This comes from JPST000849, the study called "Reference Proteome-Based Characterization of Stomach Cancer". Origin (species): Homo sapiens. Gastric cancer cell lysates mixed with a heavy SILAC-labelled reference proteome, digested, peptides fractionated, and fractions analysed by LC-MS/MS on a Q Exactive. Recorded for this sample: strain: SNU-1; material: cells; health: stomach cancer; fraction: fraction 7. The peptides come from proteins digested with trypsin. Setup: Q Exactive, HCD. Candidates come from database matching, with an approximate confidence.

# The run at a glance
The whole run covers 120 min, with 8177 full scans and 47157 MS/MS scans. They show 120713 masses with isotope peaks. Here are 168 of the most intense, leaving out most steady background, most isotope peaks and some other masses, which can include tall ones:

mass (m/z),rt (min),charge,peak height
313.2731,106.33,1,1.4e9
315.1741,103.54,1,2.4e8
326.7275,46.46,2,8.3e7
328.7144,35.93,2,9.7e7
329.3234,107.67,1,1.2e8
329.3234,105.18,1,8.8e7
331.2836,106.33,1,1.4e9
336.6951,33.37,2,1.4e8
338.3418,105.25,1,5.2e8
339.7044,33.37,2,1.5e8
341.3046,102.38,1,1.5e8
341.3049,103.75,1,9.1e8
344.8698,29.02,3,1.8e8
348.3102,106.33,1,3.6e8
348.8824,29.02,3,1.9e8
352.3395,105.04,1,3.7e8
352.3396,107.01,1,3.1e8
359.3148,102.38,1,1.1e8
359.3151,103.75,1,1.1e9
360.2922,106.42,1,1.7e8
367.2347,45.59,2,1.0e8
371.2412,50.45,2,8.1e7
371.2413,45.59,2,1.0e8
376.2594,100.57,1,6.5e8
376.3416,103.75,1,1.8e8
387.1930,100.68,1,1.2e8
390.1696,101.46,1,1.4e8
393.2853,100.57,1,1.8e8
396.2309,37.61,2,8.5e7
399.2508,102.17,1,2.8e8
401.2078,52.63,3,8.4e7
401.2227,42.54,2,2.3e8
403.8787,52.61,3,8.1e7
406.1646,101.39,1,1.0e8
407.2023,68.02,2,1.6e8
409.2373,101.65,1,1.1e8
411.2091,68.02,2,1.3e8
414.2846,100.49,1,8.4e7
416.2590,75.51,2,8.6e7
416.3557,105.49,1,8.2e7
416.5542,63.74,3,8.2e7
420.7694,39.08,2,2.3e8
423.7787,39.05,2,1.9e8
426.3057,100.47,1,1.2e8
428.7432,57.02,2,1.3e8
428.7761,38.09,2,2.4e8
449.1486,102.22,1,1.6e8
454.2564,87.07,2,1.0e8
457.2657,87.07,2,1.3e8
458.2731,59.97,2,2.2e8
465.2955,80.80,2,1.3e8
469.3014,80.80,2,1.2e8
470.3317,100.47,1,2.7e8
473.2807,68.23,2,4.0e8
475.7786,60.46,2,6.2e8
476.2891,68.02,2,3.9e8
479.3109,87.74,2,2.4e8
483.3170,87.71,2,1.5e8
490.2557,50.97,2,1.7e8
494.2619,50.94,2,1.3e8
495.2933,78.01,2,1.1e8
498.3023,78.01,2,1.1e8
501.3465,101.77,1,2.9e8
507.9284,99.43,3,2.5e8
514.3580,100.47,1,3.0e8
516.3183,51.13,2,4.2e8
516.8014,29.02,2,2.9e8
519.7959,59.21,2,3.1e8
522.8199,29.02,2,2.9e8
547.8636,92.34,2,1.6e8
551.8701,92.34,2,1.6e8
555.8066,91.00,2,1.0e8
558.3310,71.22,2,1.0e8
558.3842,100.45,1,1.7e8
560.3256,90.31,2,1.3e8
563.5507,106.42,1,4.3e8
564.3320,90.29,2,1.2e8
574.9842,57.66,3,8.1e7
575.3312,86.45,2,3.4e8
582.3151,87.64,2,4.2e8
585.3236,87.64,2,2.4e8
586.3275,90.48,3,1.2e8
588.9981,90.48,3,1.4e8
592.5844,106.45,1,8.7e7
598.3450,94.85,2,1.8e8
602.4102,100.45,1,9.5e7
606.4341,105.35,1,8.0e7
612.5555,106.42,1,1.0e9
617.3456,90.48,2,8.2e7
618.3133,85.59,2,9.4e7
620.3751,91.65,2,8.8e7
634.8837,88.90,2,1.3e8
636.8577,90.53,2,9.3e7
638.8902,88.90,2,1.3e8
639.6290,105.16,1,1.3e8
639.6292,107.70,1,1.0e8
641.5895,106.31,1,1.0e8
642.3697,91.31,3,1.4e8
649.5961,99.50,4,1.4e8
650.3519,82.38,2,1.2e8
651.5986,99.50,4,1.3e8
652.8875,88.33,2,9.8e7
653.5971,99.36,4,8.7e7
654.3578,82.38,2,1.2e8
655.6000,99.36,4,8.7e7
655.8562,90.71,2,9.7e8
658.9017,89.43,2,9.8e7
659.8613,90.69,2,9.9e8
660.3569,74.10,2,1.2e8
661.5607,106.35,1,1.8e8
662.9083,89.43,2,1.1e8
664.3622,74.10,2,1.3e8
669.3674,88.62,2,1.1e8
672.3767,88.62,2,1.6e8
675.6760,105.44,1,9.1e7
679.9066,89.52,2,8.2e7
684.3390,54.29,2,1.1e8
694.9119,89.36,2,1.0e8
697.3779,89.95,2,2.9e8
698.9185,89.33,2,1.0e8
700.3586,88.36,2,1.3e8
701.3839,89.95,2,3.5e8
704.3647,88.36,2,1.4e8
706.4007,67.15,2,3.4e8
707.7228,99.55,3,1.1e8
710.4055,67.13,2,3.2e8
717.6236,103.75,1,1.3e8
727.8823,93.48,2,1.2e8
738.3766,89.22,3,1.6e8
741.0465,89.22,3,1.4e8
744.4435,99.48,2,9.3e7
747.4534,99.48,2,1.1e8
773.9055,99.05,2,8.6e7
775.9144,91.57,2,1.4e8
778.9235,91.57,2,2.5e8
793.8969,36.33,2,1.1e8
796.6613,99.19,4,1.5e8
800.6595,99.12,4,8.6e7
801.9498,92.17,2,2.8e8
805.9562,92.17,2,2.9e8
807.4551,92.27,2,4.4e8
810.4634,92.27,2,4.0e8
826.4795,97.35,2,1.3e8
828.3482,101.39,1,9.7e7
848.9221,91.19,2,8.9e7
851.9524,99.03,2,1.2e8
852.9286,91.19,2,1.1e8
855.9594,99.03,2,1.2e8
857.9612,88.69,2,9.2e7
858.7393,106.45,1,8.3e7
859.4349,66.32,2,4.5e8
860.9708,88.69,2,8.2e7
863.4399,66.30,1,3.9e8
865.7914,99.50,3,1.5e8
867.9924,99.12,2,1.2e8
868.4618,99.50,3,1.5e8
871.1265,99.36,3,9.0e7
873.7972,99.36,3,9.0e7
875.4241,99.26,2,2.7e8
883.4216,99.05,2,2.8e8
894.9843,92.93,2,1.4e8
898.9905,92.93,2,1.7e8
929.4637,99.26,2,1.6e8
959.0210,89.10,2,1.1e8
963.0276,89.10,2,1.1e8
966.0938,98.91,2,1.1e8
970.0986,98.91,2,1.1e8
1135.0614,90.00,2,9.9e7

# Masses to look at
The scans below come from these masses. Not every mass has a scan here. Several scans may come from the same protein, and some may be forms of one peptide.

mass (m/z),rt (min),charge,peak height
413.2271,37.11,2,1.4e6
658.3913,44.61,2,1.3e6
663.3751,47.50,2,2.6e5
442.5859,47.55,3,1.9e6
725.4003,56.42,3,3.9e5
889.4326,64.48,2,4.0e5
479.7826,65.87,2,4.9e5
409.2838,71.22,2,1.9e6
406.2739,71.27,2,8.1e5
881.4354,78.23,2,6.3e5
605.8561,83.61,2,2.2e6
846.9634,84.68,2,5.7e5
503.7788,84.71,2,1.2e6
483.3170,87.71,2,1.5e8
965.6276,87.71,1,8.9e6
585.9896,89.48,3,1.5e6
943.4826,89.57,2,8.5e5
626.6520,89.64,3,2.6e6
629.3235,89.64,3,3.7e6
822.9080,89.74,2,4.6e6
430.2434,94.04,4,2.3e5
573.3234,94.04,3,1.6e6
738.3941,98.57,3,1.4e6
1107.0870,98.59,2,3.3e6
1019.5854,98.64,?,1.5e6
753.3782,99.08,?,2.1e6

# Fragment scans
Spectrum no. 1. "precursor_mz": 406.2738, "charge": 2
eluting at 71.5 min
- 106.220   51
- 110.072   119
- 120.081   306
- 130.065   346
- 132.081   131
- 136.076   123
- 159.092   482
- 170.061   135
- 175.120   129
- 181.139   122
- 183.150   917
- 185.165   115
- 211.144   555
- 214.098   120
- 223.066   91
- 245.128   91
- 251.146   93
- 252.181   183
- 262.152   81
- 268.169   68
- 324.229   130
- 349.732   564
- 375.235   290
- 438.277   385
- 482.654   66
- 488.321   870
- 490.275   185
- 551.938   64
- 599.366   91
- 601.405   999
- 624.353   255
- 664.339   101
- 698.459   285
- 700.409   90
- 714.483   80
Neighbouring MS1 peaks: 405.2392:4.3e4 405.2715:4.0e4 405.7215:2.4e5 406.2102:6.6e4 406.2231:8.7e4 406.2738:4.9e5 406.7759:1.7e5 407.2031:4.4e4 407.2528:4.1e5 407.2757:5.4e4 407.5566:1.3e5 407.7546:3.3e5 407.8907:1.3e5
Peak annotations:
175.120,y1 +R
262.152,y2 +S
375.235,y3 +L
488.321,y4 +L
601.405,y5 +L
698.459,y6 +P
349.732,y6++
211.144,b2 +LP
324.229,b3 +L
245.128,y2-NH3
183.150,a2
Hits:
1. LPLLLSR 99%

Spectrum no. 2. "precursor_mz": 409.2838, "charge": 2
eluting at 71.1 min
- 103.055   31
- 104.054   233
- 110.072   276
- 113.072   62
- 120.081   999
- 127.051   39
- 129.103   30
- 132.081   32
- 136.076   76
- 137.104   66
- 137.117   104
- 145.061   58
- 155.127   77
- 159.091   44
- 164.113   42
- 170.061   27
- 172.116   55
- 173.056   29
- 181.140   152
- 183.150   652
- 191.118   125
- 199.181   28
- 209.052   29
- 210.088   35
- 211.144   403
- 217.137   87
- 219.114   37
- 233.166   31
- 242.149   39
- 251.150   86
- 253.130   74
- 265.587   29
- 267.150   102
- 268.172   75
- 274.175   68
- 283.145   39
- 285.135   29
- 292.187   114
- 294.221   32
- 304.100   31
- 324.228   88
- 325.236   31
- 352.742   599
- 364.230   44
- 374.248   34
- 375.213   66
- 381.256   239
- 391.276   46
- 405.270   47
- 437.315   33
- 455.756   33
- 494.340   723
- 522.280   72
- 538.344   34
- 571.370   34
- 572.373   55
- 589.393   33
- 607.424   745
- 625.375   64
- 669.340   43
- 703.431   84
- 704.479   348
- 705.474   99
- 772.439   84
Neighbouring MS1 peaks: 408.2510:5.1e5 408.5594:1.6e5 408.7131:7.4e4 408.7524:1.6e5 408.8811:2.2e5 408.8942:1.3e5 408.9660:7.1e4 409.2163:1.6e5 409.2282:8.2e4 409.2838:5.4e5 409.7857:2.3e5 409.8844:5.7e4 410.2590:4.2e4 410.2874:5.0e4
Relative to scan 1, the neutral mass is about 6.02 Da heavier. Shared peaks include that scan's b2 and b3. Moved by the same mass: that scan's y1 to 181.140, y2 to 268.172, y3 to 381.256, y4 to 494.340, y5 to 607.424.
Peak annotations:
181.140,y1 +R(+6)
268.172,y2 +S
381.256,y3 +L
494.340,y4 +L
607.424,y5 +L
704.479,y6 +P
352.742,y6++
211.144,b2 +LP
324.228,b3 +L
437.315,b4 +L
164.113,y1-NH3
364.230,y3-NH3
183.150,a2
Hits:
1. LPLLLSR(+6) 99%

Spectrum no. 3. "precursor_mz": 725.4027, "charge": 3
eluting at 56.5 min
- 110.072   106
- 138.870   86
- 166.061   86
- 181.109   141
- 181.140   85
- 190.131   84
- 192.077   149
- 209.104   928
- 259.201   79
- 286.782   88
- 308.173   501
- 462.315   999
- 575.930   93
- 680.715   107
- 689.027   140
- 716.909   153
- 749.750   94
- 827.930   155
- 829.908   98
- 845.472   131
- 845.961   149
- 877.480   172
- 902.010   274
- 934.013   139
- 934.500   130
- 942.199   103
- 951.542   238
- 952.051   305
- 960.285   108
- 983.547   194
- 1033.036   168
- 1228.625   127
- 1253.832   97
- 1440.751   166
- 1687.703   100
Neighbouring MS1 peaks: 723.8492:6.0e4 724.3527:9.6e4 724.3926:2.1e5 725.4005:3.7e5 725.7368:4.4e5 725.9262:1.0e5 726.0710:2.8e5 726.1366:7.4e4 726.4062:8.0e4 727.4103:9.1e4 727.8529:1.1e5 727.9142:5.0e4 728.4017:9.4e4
Peak annotations:
181.140,y1 +R(+6)
462.315,y4 +PAL
827.930,y15++
877.480,y16++ +V
934.013,y17++ +I
983.547,y18++ +V
209.104,b2 +AH
308.173,b3 +V
845.472,y16-CH4SO++
181.109,a2
110.072,immonium H
Hits:
1. AHVIVM(ox)AATNR(+6)PNSIDPALR(+6) 90%

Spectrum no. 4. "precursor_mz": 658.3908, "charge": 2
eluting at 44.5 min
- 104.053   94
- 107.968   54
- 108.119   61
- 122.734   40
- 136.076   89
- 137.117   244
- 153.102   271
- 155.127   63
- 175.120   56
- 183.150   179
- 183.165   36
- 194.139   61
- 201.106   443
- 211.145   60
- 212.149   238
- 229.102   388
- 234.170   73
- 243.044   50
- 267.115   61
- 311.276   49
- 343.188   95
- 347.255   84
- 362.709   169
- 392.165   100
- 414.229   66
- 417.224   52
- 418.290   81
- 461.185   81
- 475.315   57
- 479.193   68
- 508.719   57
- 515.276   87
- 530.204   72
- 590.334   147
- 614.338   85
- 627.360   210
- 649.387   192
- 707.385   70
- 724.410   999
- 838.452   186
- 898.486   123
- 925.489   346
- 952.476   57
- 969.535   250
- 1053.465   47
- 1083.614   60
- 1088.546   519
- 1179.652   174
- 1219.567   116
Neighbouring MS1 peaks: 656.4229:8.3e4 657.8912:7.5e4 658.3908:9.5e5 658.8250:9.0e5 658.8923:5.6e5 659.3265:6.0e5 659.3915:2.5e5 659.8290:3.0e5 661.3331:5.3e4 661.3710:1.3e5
Peak annotations:
155.127,y1 +K(+8)
212.149,y2 +G
343.188,y3 +M
414.229,y4 +A
515.276,y5 +T
614.338,y6 +V
898.486,y9 +GQV
969.535,y10 +A
1179.652,y12 +PI
590.334,y12++
234.170,b2 +K(+8)P
347.255,b3 +I
418.290,b4 +A
475.315,b5 +G
137.117,y1-H2O
194.139,y2-H2O
649.387,precursor-H2O++
104.053,immonium M
Hits:
1. K(+8)PIAGQVVTAMGK(+8) 99%

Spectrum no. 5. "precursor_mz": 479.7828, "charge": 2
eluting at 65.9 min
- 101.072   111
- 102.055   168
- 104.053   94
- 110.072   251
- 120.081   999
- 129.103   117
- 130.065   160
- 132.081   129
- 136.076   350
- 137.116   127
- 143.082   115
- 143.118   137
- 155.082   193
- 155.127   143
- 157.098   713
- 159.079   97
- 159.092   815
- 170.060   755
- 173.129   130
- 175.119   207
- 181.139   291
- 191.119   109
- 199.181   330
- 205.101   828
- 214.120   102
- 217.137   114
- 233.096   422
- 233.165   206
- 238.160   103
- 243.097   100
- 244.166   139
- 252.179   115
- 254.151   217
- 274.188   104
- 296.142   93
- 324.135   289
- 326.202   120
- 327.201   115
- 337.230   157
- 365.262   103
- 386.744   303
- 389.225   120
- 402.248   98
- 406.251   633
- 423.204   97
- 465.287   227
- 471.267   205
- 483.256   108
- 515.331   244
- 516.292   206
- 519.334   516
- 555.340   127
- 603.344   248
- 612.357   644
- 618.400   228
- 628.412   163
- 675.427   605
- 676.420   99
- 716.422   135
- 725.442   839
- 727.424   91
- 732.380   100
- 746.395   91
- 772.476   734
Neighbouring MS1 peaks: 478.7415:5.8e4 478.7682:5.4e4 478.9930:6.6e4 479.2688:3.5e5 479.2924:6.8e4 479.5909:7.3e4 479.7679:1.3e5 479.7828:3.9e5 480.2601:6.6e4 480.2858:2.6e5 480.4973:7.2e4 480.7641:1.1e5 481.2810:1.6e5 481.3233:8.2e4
Peak annotations:
181.139,y1 +R(+6)
238.160,y2 +G
406.251,y4 +PA
519.334,y5 +L
618.400,y6 +V
675.427,y7 +G
772.476,y8 +P
386.744,y8++
389.225,y4-NH3
471.267,precursor-NH3++
254.151,internal PGV
159.092,immonium W
Hits:
1. WPGVLPAGR(+6) 99%

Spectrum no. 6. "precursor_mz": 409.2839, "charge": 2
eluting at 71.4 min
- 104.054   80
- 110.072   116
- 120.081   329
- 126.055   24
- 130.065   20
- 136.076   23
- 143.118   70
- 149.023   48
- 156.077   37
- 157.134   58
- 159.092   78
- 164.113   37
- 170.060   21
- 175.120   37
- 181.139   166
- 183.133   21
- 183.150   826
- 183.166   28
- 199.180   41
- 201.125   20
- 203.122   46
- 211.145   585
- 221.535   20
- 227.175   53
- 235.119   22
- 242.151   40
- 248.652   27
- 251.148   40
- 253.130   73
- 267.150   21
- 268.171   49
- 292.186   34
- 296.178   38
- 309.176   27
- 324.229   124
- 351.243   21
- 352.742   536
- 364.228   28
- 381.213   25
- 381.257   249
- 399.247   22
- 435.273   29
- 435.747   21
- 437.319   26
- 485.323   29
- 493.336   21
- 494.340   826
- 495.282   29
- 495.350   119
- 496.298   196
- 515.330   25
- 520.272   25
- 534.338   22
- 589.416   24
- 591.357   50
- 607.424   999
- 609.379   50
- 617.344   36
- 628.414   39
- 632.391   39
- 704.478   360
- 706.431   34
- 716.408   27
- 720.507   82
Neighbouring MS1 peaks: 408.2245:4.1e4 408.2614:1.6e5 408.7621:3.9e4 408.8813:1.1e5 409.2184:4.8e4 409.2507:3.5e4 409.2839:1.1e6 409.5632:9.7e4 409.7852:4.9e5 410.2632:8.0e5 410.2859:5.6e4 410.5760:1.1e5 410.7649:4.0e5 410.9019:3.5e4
Same precursor as scan 2 and at about the same time. Shared peaks include scan 2's b3, y1, y2, y3, y4, y5, y6 and y6++.
Peak annotations:
181.139,y1 +R(+6)
268.171,y2 +S
381.257,y3 +L
494.340,y4 +L
607.424,y5 +L
704.478,y6 +P
352.742,y6++
211.145,b2 +LP
324.229,b3 +L
164.113,y1-NH3
251.148,y2-NH3
364.228,y3-NH3
589.416,y5-H2O
183.150,a2
199.180,internal LL-CO
201.125,internal LS
227.175,internal LL
Hits:
1. LPLLLSR(+6) 99%

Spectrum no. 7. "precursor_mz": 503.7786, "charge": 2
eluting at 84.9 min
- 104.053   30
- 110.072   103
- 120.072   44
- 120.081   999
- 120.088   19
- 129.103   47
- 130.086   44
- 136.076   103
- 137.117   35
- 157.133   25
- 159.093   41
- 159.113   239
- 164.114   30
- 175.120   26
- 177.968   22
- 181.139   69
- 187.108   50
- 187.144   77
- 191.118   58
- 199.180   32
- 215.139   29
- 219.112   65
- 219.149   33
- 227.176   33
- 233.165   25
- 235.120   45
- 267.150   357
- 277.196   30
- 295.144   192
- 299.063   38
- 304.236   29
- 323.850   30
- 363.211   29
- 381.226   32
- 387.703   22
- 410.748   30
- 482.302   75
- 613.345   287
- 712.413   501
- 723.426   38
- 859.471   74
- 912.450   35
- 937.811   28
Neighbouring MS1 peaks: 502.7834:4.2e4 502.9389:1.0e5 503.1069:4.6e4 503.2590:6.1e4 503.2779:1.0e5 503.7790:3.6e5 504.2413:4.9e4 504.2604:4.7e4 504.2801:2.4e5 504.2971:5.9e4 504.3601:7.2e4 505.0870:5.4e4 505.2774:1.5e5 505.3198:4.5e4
Peak annotations:
181.139,y1 +R(+6)
482.302,y4 +TSL
613.345,y5 +M
712.413,y6 +V
859.471,y7 +F
295.144,b2 +FF
164.114,y1-NH3
277.196,y2-NH3
267.150,a2
104.053,immonium M
120.081,immonium F
Hits:
1. FFVMTSLR(+6) 99%

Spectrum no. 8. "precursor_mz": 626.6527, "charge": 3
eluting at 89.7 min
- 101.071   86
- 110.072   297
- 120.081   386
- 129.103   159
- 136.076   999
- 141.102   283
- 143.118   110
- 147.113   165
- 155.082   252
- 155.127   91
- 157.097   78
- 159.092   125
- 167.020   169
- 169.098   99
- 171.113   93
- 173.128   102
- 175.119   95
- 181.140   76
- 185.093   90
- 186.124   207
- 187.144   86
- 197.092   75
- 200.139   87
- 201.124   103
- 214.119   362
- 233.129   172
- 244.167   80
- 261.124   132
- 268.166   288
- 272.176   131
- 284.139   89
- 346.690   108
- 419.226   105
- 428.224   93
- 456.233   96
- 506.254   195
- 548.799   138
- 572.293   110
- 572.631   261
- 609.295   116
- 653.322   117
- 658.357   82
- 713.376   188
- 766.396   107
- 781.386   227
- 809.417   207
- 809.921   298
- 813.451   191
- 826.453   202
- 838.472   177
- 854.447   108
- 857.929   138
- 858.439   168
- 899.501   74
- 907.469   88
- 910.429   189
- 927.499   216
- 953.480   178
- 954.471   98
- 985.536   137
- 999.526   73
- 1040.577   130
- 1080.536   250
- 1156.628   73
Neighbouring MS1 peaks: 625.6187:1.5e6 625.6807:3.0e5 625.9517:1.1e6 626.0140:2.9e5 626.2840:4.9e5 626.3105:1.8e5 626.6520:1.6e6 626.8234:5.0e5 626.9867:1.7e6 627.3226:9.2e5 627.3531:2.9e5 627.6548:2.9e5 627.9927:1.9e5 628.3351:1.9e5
Peak annotations:
147.113,y1 +K
419.226,y5
506.254,y6 +S
653.322,y7 +F
781.386,y9 +GA
910.429,y10 +E
1080.536,y12 +GI
609.295,y13++ +H
809.417,y17++
261.124,b2 +YP
428.224,b8++
129.103,y1-H2O
200.139,y2-H2O
201.124,y2-NH3
233.129,a2
110.072,immonium H
120.081,immonium F
136.076,immonium Y
809.921,y17++ 13C
Hits:
1. YPSLSLHGIEGAFSGSGAK 99%

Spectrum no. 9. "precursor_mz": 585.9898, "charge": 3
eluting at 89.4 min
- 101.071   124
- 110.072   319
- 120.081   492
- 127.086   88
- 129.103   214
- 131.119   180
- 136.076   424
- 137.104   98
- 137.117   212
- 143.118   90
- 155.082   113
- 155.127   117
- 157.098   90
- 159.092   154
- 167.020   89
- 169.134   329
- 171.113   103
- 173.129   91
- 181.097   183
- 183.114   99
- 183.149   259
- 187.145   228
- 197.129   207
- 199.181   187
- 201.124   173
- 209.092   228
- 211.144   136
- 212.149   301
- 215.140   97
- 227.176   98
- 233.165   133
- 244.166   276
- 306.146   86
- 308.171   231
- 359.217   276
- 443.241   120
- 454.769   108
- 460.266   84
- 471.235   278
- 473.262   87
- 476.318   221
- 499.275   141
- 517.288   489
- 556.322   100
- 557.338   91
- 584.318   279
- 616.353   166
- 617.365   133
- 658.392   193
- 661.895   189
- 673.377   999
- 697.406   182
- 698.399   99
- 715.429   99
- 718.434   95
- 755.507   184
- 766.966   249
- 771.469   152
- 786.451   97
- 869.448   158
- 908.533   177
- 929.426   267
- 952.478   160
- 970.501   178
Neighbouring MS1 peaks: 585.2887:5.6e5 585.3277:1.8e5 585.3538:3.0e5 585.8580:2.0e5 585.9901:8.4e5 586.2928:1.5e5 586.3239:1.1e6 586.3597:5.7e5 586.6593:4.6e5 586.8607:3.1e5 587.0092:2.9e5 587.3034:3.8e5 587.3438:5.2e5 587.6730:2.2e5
Peak annotations:
155.127,y1 +K(+8)
212.149,y2 +G
359.217,y3 +F
460.266,y4 +T
517.288,y5 +G
616.353,y6 +V
673.377,y7 +G
786.451,y8 +L
171.113,b2 +IG
308.171,b3 +H
471.235,b4 +Y
584.318,b5 +I
697.406,b6 +L
869.448,b8 +GD
970.501,b9 +T
137.117,y1-H2O
443.241,y4-NH3
499.275,y5-H2O
952.478,b9-H2O
143.118,a2
556.322,a5
129.103,internal GV-CO
157.098,internal GV
187.145,internal TL-CO
197.129,internal TL-H2O
199.181,internal IL-CO
215.140,internal TL
227.176,internal IL
306.146,internal GTF
110.072,immonium H
120.081,immonium F
136.076,immonium Y
Hits:
1. IGHYILGDTLGVGTFGK(+8) 99%

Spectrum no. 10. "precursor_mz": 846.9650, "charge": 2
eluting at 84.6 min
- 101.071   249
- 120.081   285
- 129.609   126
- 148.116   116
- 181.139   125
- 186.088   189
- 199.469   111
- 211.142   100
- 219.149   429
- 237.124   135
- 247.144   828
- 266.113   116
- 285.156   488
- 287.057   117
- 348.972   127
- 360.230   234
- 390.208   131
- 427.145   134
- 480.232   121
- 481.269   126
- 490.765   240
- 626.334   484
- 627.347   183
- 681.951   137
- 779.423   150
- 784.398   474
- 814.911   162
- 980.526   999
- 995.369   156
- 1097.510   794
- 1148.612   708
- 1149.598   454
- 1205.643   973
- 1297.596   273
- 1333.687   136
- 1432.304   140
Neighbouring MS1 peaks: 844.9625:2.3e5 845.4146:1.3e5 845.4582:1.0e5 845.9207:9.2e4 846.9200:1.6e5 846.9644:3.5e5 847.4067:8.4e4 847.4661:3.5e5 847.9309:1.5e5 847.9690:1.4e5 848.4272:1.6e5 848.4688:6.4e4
Peak annotations:
181.139,y1 +R(+6)
626.334,y5
784.398,y7 +GT
980.526,y9 +PV
490.765,y9++
1148.612,y11 +PA
1205.643,y12 +G
1333.687,y13 +Q
247.144,b2 +VF
360.230,b3 +L
219.149,a2
186.088,internal QG
101.071,immonium Q
120.081,immonium F
Hits:
1. VFLQGPAPVGTPSFNR(+6) 99%

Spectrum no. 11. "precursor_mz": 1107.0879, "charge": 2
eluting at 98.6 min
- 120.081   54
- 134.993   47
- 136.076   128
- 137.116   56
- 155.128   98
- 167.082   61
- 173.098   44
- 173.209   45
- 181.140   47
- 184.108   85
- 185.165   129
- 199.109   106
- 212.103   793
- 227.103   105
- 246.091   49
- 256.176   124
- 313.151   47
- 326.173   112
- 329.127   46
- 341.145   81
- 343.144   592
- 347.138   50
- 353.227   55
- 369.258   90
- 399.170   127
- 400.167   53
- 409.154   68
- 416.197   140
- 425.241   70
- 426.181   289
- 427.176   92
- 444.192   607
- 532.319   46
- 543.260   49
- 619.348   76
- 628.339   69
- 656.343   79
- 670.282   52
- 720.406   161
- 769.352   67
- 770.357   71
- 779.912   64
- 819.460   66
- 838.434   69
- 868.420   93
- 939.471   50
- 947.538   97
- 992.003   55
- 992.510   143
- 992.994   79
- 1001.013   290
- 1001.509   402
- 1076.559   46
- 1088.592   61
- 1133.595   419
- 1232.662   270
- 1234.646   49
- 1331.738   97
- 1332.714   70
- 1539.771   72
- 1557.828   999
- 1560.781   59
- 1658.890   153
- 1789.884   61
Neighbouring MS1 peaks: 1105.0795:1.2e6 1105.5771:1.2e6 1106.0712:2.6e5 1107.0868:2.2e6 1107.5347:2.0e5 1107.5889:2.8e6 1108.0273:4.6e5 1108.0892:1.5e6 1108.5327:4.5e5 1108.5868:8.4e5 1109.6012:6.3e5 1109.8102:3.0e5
Peak annotations:
155.128,y1 +K(+8)
256.176,y2 +T
369.258,y3 +L
532.319,y4 +Y
619.348,y5 +S
720.406,y6 +T
819.460,y7 +V
947.538,y8 +Q
1076.559,y9 +E
1133.595,y10 +G
1232.662,y11 +V
1331.738,y12 +V
1557.828,y14 +PE
1658.890,y15 +T
1789.884,y16 +M
1001.013,y18++ +PN
656.343,b6
137.116,y1-H2O
992.003,y18-H2O++
992.510,y18-NH3++
185.165,a2
184.108,internal PN-CO
199.109,internal TP
212.103,internal PN
227.103,internal PE
246.091,internal NM
326.173,internal PEV
329.127,internal NMT-H2O
343.144,internal PNM
347.138,internal NMT
425.241,internal PEVV
444.192,internal PNMT
136.076,immonium Y
1001.509,y18++ 13C
Hits:
1. LVPNMTPEVVGEQVTSYLTK(+8) 99%

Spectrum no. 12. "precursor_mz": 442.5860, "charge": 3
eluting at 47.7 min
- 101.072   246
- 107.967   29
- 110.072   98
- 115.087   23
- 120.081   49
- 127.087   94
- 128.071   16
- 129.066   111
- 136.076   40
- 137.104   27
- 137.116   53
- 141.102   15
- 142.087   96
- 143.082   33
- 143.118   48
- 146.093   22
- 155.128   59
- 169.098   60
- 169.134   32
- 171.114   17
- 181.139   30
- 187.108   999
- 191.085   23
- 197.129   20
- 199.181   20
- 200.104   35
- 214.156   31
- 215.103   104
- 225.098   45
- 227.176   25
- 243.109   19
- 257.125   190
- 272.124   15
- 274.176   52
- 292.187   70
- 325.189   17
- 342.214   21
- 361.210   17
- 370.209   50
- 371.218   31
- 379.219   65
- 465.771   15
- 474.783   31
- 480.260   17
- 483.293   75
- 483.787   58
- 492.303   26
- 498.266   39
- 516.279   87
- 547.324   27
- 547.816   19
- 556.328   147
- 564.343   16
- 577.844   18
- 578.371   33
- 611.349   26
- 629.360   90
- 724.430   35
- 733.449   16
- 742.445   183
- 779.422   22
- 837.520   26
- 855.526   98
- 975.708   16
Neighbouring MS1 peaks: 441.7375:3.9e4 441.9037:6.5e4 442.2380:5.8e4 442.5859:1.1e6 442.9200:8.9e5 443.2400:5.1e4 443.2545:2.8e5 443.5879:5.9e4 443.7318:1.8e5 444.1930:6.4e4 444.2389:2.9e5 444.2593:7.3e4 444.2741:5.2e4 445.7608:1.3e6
Peak annotations:
155.128,y1 +K(+8)
292.187,y2 +H
379.219,y3 +S
516.279,y4 +H
629.360,y5 +L
742.445,y6 +L
855.526,y7 +I
492.303,y8++ +Q
556.328,y10++ +GA
215.103,b2 +DV
272.124,b3 +G
137.116,y1-H2O
274.176,y2-H2O
361.210,y3-H2O
498.266,y4-H2O
611.349,y5-H2O
724.430,y6-H2O
837.520,y7-H2O
483.293,y8-H2O++
483.787,y8-NH3++
547.324,y10-H2O++
547.816,y10-NH3++
187.108,a2
129.066,internal GA
199.181,internal IL-CO
200.104,internal AQ
225.098,internal HS
227.176,internal IL
257.125,internal GAQ
370.209,internal GAQI
101.072,immonium Q
110.072,immonium H
Hits:
1. DVGAQILLHSHK(+8) 99%

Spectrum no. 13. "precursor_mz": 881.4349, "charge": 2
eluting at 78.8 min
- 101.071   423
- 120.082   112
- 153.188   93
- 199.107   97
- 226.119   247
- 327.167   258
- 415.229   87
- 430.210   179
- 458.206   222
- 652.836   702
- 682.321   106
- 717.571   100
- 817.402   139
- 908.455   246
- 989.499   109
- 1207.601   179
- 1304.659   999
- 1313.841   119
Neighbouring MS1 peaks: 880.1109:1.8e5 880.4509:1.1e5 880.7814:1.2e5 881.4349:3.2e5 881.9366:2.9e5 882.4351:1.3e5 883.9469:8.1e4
Peak annotations:
908.455,y8
1207.601,y11 +PTT
1304.659,y12 +P
652.836,y12++
199.107,b2 +TP
327.167,b3 +Q
458.206,b4 +M
430.210,a4
226.119,internal PQ
101.071,immonium Q
120.082,immonium F
Hits:
1. TPQMPPTTPSSSFFTK(+8) 90%

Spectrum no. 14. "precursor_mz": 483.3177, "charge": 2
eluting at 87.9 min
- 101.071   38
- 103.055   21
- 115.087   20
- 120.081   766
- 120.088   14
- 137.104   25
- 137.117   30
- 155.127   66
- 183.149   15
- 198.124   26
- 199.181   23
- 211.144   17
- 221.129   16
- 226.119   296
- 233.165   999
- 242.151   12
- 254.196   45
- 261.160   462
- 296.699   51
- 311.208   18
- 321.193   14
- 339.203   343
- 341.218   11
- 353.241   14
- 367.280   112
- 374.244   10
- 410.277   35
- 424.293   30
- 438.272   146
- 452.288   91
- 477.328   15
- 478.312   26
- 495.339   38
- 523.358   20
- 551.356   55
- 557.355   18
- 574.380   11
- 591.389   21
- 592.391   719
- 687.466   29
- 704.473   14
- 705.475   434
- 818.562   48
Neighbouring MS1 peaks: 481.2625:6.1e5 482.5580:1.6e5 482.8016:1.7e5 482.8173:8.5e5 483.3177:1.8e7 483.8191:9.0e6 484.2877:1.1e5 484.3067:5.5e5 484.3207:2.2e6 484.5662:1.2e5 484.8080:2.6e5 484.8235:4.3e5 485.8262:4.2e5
Peak annotations:
155.127,y1 +K(+8)
254.196,y2 +V
367.280,y3 +I
495.339,y4 +Q
592.391,y5 +P
296.699,y5++
705.475,y6 +I
353.241,y6++
818.562,y7 +I
261.160,b2 +FI
374.244,b3 +I
137.117,y1-H2O
477.328,y4-H2O
478.312,y4-NH3
233.165,a2
183.149,internal IP-CO
198.124,internal PQ-CO
211.144,internal IP
226.119,internal PQ
242.151,internal QI
339.203,internal IPQ
341.218,internal QIV
438.272,internal PQIV
452.288,internal IIPQ
101.071,immonium Q
120.081,immonium F
Hits:
1. FIIPQIVK(+8) 99%

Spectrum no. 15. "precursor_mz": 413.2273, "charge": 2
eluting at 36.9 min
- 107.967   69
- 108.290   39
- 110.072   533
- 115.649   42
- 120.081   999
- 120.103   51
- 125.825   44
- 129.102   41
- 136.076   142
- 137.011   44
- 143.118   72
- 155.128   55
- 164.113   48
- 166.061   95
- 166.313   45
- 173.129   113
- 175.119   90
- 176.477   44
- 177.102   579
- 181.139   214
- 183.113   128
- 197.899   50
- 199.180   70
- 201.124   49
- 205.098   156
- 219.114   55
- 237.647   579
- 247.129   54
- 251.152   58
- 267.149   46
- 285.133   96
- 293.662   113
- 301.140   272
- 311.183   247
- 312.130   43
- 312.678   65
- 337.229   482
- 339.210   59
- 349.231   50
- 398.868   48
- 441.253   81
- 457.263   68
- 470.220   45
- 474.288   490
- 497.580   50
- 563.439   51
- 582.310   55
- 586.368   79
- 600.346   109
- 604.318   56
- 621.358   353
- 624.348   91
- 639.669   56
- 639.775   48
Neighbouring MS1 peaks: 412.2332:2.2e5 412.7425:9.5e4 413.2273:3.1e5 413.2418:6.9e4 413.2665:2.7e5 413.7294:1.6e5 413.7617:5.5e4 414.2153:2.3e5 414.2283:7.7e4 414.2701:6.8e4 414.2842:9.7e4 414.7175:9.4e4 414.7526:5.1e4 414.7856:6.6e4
Peak annotations:
181.139,y1 +R(+6)
337.229,y3 +GV
474.288,y4 +H
237.647,y4++
621.358,y5 +F
311.183,y5++
205.098,b2 +GF
164.113,y1-NH3
457.263,y4-NH3
177.102,a2
285.133,internal FH
110.072,immonium H
120.081,immonium F
Hits:
1. GFFHGVR(+6) 95%

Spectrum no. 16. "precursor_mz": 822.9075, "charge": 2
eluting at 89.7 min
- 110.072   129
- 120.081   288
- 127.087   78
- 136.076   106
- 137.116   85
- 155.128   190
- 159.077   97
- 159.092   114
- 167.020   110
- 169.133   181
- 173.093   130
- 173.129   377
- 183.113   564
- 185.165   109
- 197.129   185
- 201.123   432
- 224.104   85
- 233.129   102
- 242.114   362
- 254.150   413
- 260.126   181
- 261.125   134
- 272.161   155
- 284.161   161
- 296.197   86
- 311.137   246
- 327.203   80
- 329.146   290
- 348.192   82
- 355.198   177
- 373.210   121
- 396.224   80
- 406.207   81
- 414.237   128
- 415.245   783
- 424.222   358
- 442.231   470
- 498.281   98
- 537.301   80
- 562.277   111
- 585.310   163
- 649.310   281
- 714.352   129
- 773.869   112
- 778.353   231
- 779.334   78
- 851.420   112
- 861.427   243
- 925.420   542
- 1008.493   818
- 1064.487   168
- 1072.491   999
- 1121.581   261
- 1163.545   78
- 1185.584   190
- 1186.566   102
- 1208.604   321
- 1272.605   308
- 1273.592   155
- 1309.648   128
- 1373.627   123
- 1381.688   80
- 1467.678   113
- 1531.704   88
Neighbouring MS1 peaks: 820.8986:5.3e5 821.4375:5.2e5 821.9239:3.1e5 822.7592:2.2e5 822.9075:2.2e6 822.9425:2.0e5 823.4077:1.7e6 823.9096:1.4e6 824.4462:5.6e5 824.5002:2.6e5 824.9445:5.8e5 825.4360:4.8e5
Peak annotations:
155.128,y1 +K(+8)
415.245,y3 +PY
562.277,y4 +M(ox)
649.310,y5 +S
778.353,y6 +E
925.420,y7 +F
1072.491,y8 +F
1185.584,y9 +I
1272.605,y10 +S
1531.704,y13 +SAT
201.123,b2 +IS
272.161,b3 +A
373.210,b4 +T
137.116,y1-H2O
498.281,y4-CH4SO
585.310,y5-CH4SO
714.352,y6-CH4SO
861.427,y7-CH4SO
1008.493,y8-CH4SO
1121.581,y9-CH4SO
1208.604,y10-CH4SO
1309.648,y11-CH4SO
183.113,b2-H2O
254.150,b3-H2O
355.198,b4-H2O
442.231,b5-H2O
173.129,a2
159.077,internal SA
173.093,internal AT
233.129,internal PY-CO
242.114,internal SAT-H2O
260.126,internal SAT
261.125,internal PY
348.192,internal SIF
120.081,immonium F
136.076,immonium Y
Hits:
1. ISATSIFFESM(ox)PYK(+8) 99%

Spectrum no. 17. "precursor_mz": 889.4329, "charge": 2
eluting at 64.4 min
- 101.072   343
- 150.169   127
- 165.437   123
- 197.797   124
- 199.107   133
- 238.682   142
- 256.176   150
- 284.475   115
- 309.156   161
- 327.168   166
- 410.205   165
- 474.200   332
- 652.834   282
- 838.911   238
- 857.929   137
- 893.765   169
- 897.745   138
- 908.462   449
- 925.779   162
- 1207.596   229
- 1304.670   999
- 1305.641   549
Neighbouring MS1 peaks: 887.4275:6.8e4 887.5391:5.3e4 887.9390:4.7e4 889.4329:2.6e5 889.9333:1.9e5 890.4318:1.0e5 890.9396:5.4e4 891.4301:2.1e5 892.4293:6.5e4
Against scan 13, the neutral mass is about 16.00 Da heavier. Shared peaks include that scan's b2, b3, y8, y11, y12 and y12++. Moved by the same mass: that scan's b4 to 474.200.
Peak annotations:
256.176,y2 +TK(+8)
908.462,y8
1207.596,y11 +PTT
1304.670,y12 +P
652.834,y12++
838.911,y15++ +PQM(ox)
199.107,b2 +TP
327.168,b3 +Q
474.200,b4 +M(ox)
309.156,b3-H2O
410.205,b4-CH4SO
101.072,immonium Q
Hits:
1. TPQM(ox)PPTTPSSSFFTK(+8) 90%

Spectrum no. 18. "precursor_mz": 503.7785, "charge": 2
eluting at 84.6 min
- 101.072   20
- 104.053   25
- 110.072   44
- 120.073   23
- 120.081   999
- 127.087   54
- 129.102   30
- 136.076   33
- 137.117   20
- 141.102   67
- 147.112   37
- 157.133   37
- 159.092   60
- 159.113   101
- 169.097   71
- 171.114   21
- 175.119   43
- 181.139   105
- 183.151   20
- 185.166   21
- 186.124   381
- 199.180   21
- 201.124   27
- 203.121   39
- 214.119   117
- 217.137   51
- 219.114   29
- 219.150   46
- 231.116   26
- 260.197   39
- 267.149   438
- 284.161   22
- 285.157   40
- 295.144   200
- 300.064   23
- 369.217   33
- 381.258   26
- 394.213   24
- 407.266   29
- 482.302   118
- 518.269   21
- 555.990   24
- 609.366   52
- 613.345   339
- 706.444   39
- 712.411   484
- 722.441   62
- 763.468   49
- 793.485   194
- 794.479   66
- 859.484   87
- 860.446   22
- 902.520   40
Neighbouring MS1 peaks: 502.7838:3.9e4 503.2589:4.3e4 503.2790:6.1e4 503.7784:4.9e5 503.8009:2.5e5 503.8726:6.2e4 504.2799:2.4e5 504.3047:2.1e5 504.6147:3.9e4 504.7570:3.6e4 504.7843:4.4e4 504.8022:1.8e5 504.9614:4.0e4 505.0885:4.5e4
The same precursor as scan 7 and at about the same time. Shared peaks include that scan's b2, y1, y4, y5, y6 and y7.
Peak annotations:
181.139,y1 +R(+6)
381.258,y3 +SL
482.302,y4 +T
613.345,y5 +M
712.411,y6 +V
859.484,y7 +F
295.144,b2 +FF
394.213,b3 +V
267.149,a2
201.124,internal SL
203.121,internal VM-CO
231.116,internal VM
104.053,immonium M
120.081,immonium F
Hits:
1. FFVMTSLR(+6) 99%

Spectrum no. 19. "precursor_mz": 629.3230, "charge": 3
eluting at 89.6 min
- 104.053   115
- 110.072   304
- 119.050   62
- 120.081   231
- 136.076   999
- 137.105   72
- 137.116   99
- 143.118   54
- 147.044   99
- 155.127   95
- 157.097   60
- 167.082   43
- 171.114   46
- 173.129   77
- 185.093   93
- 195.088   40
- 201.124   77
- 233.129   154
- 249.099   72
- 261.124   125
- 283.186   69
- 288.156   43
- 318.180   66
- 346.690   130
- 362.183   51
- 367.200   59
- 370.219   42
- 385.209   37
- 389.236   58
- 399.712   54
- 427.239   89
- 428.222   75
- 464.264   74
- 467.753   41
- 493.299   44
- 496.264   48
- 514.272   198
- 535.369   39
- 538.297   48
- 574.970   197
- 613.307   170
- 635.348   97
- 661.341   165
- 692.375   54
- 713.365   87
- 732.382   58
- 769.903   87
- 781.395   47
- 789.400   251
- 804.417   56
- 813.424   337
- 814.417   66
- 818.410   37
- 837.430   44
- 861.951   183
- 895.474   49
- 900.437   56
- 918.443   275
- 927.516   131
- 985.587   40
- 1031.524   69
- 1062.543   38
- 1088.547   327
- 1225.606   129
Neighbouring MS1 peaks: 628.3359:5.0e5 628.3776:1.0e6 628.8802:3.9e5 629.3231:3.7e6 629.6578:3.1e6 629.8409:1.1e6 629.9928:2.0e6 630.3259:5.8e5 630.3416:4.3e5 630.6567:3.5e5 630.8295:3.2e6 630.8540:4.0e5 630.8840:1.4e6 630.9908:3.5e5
Compared with scan 8, the neutral mass is about 8.01 Da heavier. Recurring here: scan 8's b2 and b8++. Shifted by that mass: that scan's y1 to 155.127, y5 to 427.239, y6 to 514.272, y7 to 661.341, y9 to 789.400.
Peak annotations:
155.127,y1 +K(+8)
283.186,y3 +GA
370.219,y4 +S
427.239,y5 +G
514.272,y6 +S
661.341,y7 +F
732.382,y8 +A
789.400,y9 +G
918.443,y10 +E
1031.524,y11 +I
1088.547,y12 +G
713.365,y15++ +SLH
769.903,y16++ +L
813.424,y17++ +S
861.951,y18++ +P
574.970,y18+++
261.124,b2 +YP
399.712,b7++
428.222,b8++ +G
137.116,y1-H2O
496.264,y6-H2O
900.437,y10-H2O
804.417,y17-H2O++
837.430,b8-H2O
233.129,a2
143.118,internal GI-CO
157.097,internal PS-CO
167.082,internal PS-H2O
171.114,internal GI
173.129,internal SL-CO
185.093,internal PS
195.088,internal HG
201.124,internal SL
288.156,internal SLS
385.209,internal PSLS
635.348,internal PSLSLH
110.072,immonium H
120.081,immonium F
136.076,immonium Y
Hits:
1. YPSLSLHGIEGAFSGSGAK(+8) 99%

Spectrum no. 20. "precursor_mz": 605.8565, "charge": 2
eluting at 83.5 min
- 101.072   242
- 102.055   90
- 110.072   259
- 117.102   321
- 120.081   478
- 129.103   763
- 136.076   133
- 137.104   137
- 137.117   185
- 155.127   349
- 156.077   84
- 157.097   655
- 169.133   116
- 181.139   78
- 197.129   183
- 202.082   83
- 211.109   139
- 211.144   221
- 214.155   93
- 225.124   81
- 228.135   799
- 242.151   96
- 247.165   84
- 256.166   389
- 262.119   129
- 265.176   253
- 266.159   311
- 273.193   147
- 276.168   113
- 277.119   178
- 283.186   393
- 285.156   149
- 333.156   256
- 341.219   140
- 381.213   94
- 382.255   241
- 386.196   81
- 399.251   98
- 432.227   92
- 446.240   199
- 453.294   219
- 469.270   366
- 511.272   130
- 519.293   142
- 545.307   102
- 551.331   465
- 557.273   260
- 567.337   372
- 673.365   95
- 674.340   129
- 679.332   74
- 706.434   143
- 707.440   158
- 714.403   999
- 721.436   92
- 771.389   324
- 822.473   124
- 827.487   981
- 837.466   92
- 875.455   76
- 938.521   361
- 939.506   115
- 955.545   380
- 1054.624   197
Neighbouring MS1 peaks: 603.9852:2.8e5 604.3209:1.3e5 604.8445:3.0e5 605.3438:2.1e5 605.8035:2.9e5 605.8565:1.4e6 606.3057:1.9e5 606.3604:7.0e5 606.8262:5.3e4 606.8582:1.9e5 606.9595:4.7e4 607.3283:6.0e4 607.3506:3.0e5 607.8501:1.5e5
Peak annotations:
155.127,y1 +K(+8)
283.186,y2 +Q
382.255,y3 +V
453.294,y4 +A
567.337,y5 +N
714.403,y6 +F
827.487,y7 +L
955.545,y8 +Q
1054.624,y9 +V
157.097,b2 +GV
256.166,b3 +V
137.117,y1-H2O
265.176,y2-H2O
266.159,y2-NH3
938.521,y8-NH3
519.293,y9-NH3++
129.103,a2
214.155,internal QL-CO
228.135,internal VQ
242.151,internal QL
262.119,internal FN
285.156,internal NAV
333.156,internal FNA
341.219,internal VQL
432.227,internal FNAV
446.240,internal LFNA
101.072,immonium Q
120.081,immonium F
Hits:
1. GVVQLFNAVQK(+8) 99%

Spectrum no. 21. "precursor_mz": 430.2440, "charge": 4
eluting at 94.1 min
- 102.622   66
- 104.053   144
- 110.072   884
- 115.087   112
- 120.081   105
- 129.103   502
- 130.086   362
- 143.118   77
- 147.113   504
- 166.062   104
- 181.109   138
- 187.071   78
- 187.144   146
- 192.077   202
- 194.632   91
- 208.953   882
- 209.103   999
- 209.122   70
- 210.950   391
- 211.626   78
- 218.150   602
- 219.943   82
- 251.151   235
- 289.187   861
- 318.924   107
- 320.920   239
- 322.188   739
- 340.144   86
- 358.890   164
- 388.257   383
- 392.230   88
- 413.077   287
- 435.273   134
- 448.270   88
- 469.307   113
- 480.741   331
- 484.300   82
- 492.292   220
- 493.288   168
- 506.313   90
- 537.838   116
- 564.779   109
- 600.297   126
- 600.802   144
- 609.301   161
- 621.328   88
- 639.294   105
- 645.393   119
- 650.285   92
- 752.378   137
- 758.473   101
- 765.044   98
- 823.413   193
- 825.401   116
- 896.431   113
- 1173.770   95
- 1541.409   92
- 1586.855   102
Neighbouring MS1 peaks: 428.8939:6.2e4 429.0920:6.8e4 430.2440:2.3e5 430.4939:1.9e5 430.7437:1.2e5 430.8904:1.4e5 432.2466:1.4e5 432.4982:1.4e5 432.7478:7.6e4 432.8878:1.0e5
Peak annotations:
147.113,y1 +K
218.150,y2 +A
289.187,y3 +A
388.257,y4 +V
194.632,y4++
645.393,y7 +SGL
758.473,y8 +I
448.270,y9++ +H
209.103,b2 +AH
322.188,b3 +L
435.273,b4 +L
506.313,b5 +A
621.328,b6 +D
752.378,b7 +M
823.413,b8 +A
480.741,b9++ +H
609.301,b12++ +ISG
129.103,y1-H2O
130.086,y1-NH3
600.297,b12-H2O++
181.109,a2
187.071,internal AD
251.151,internal HL
340.144,internal MAH
104.053,immonium M
110.072,immonium H
600.802,b12-H2O++ 13C
Hits:
1. AHLLADMAHISGLVAAK 90%

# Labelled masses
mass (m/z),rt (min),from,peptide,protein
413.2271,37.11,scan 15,GFFHGVR(+6),SLC25A1
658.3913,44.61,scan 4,K(+8)PIAGQVVTAMGK(+8),PXN
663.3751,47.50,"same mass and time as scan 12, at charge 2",DVGAQILLHSHK(+8),CNDP2
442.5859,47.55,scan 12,DVGAQILLHSHK(+8),CNDP2
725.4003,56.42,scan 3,AHVIVM(ox)AATNR(+6)PNSIDPALR(+6),VCP
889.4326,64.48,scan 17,TPQM(ox)PPTTPSSSFFTK(+8),IFI16
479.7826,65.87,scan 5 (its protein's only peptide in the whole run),WPGVLPAGR(+6),ARSL (or a close relative) (rests on one peptide)
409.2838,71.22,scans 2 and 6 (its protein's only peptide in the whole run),LPLLLSR(+6),NT5C2 (or a close relative) (rests on one peptide)
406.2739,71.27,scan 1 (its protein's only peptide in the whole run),LPLLLSR,NT5C2 (or a close relative) (rests on one peptide)
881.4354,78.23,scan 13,TPQMPPTTPSSSFFTK(+8),IFI16
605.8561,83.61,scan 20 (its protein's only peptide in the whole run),GVVQLFNAVQK(+8),RRP15 (rests on one peptide)
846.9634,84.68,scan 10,VFLQGPAPVGTPSFNR(+6),ANKHD1
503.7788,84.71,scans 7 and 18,FFVMTSLR(+6),SLC25A1
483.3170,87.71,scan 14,FIIPQIVK(+8),LDHB
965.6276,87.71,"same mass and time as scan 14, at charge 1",FIIPQIVK(+8),LDHB
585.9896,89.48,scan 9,IGHYILGDTLGVGTFGK(+8),PRKAA1
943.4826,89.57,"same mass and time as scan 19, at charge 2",YPSLSLHGIEGAFSGSGAK(+8),CNDP2
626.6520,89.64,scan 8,YPSLSLHGIEGAFSGSGAK,CNDP2
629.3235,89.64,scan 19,YPSLSLHGIEGAFSGSGAK(+8),CNDP2
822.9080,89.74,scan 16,ISATSIFFESM(ox)PYK(+8),SHMT2 (or a close relative)
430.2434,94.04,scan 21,AHLLADMAHISGLVAAK,SHMT2
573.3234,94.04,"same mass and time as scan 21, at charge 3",AHLLADMAHISGLVAAK,SHMT2
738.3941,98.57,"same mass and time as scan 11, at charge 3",LVPNMTPEVVGEQVTSYLTK(+8),CNDP2
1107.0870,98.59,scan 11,LVPNMTPEVVGEQVTSYLTK(+8),CNDP2
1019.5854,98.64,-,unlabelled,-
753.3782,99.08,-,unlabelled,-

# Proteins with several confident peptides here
- Scans 7, 15 and 18: 2 peptides of Tricarboxylate transport protein, mitochondrial (SLC25A1, P53007). These scans cover residues 163-169 and 199-206 of its 311 residues.
- Scans 8, 11, 12 and 19: 3 peptides of Cytosolic non-specific dipeptidase (CNDP2, Q96KP4). These scans cover residues 290-301, 311-329 and 344-363 of its 475 residues.
- Scans 16 and 21: 2 peptides of Serine hydroxymethyltransferase, mitochondrial (SHMT2, P34897). These scans cover residues 183-196 and 246-262 of its 504 residues. 1 of the peptides could also come from a close relative.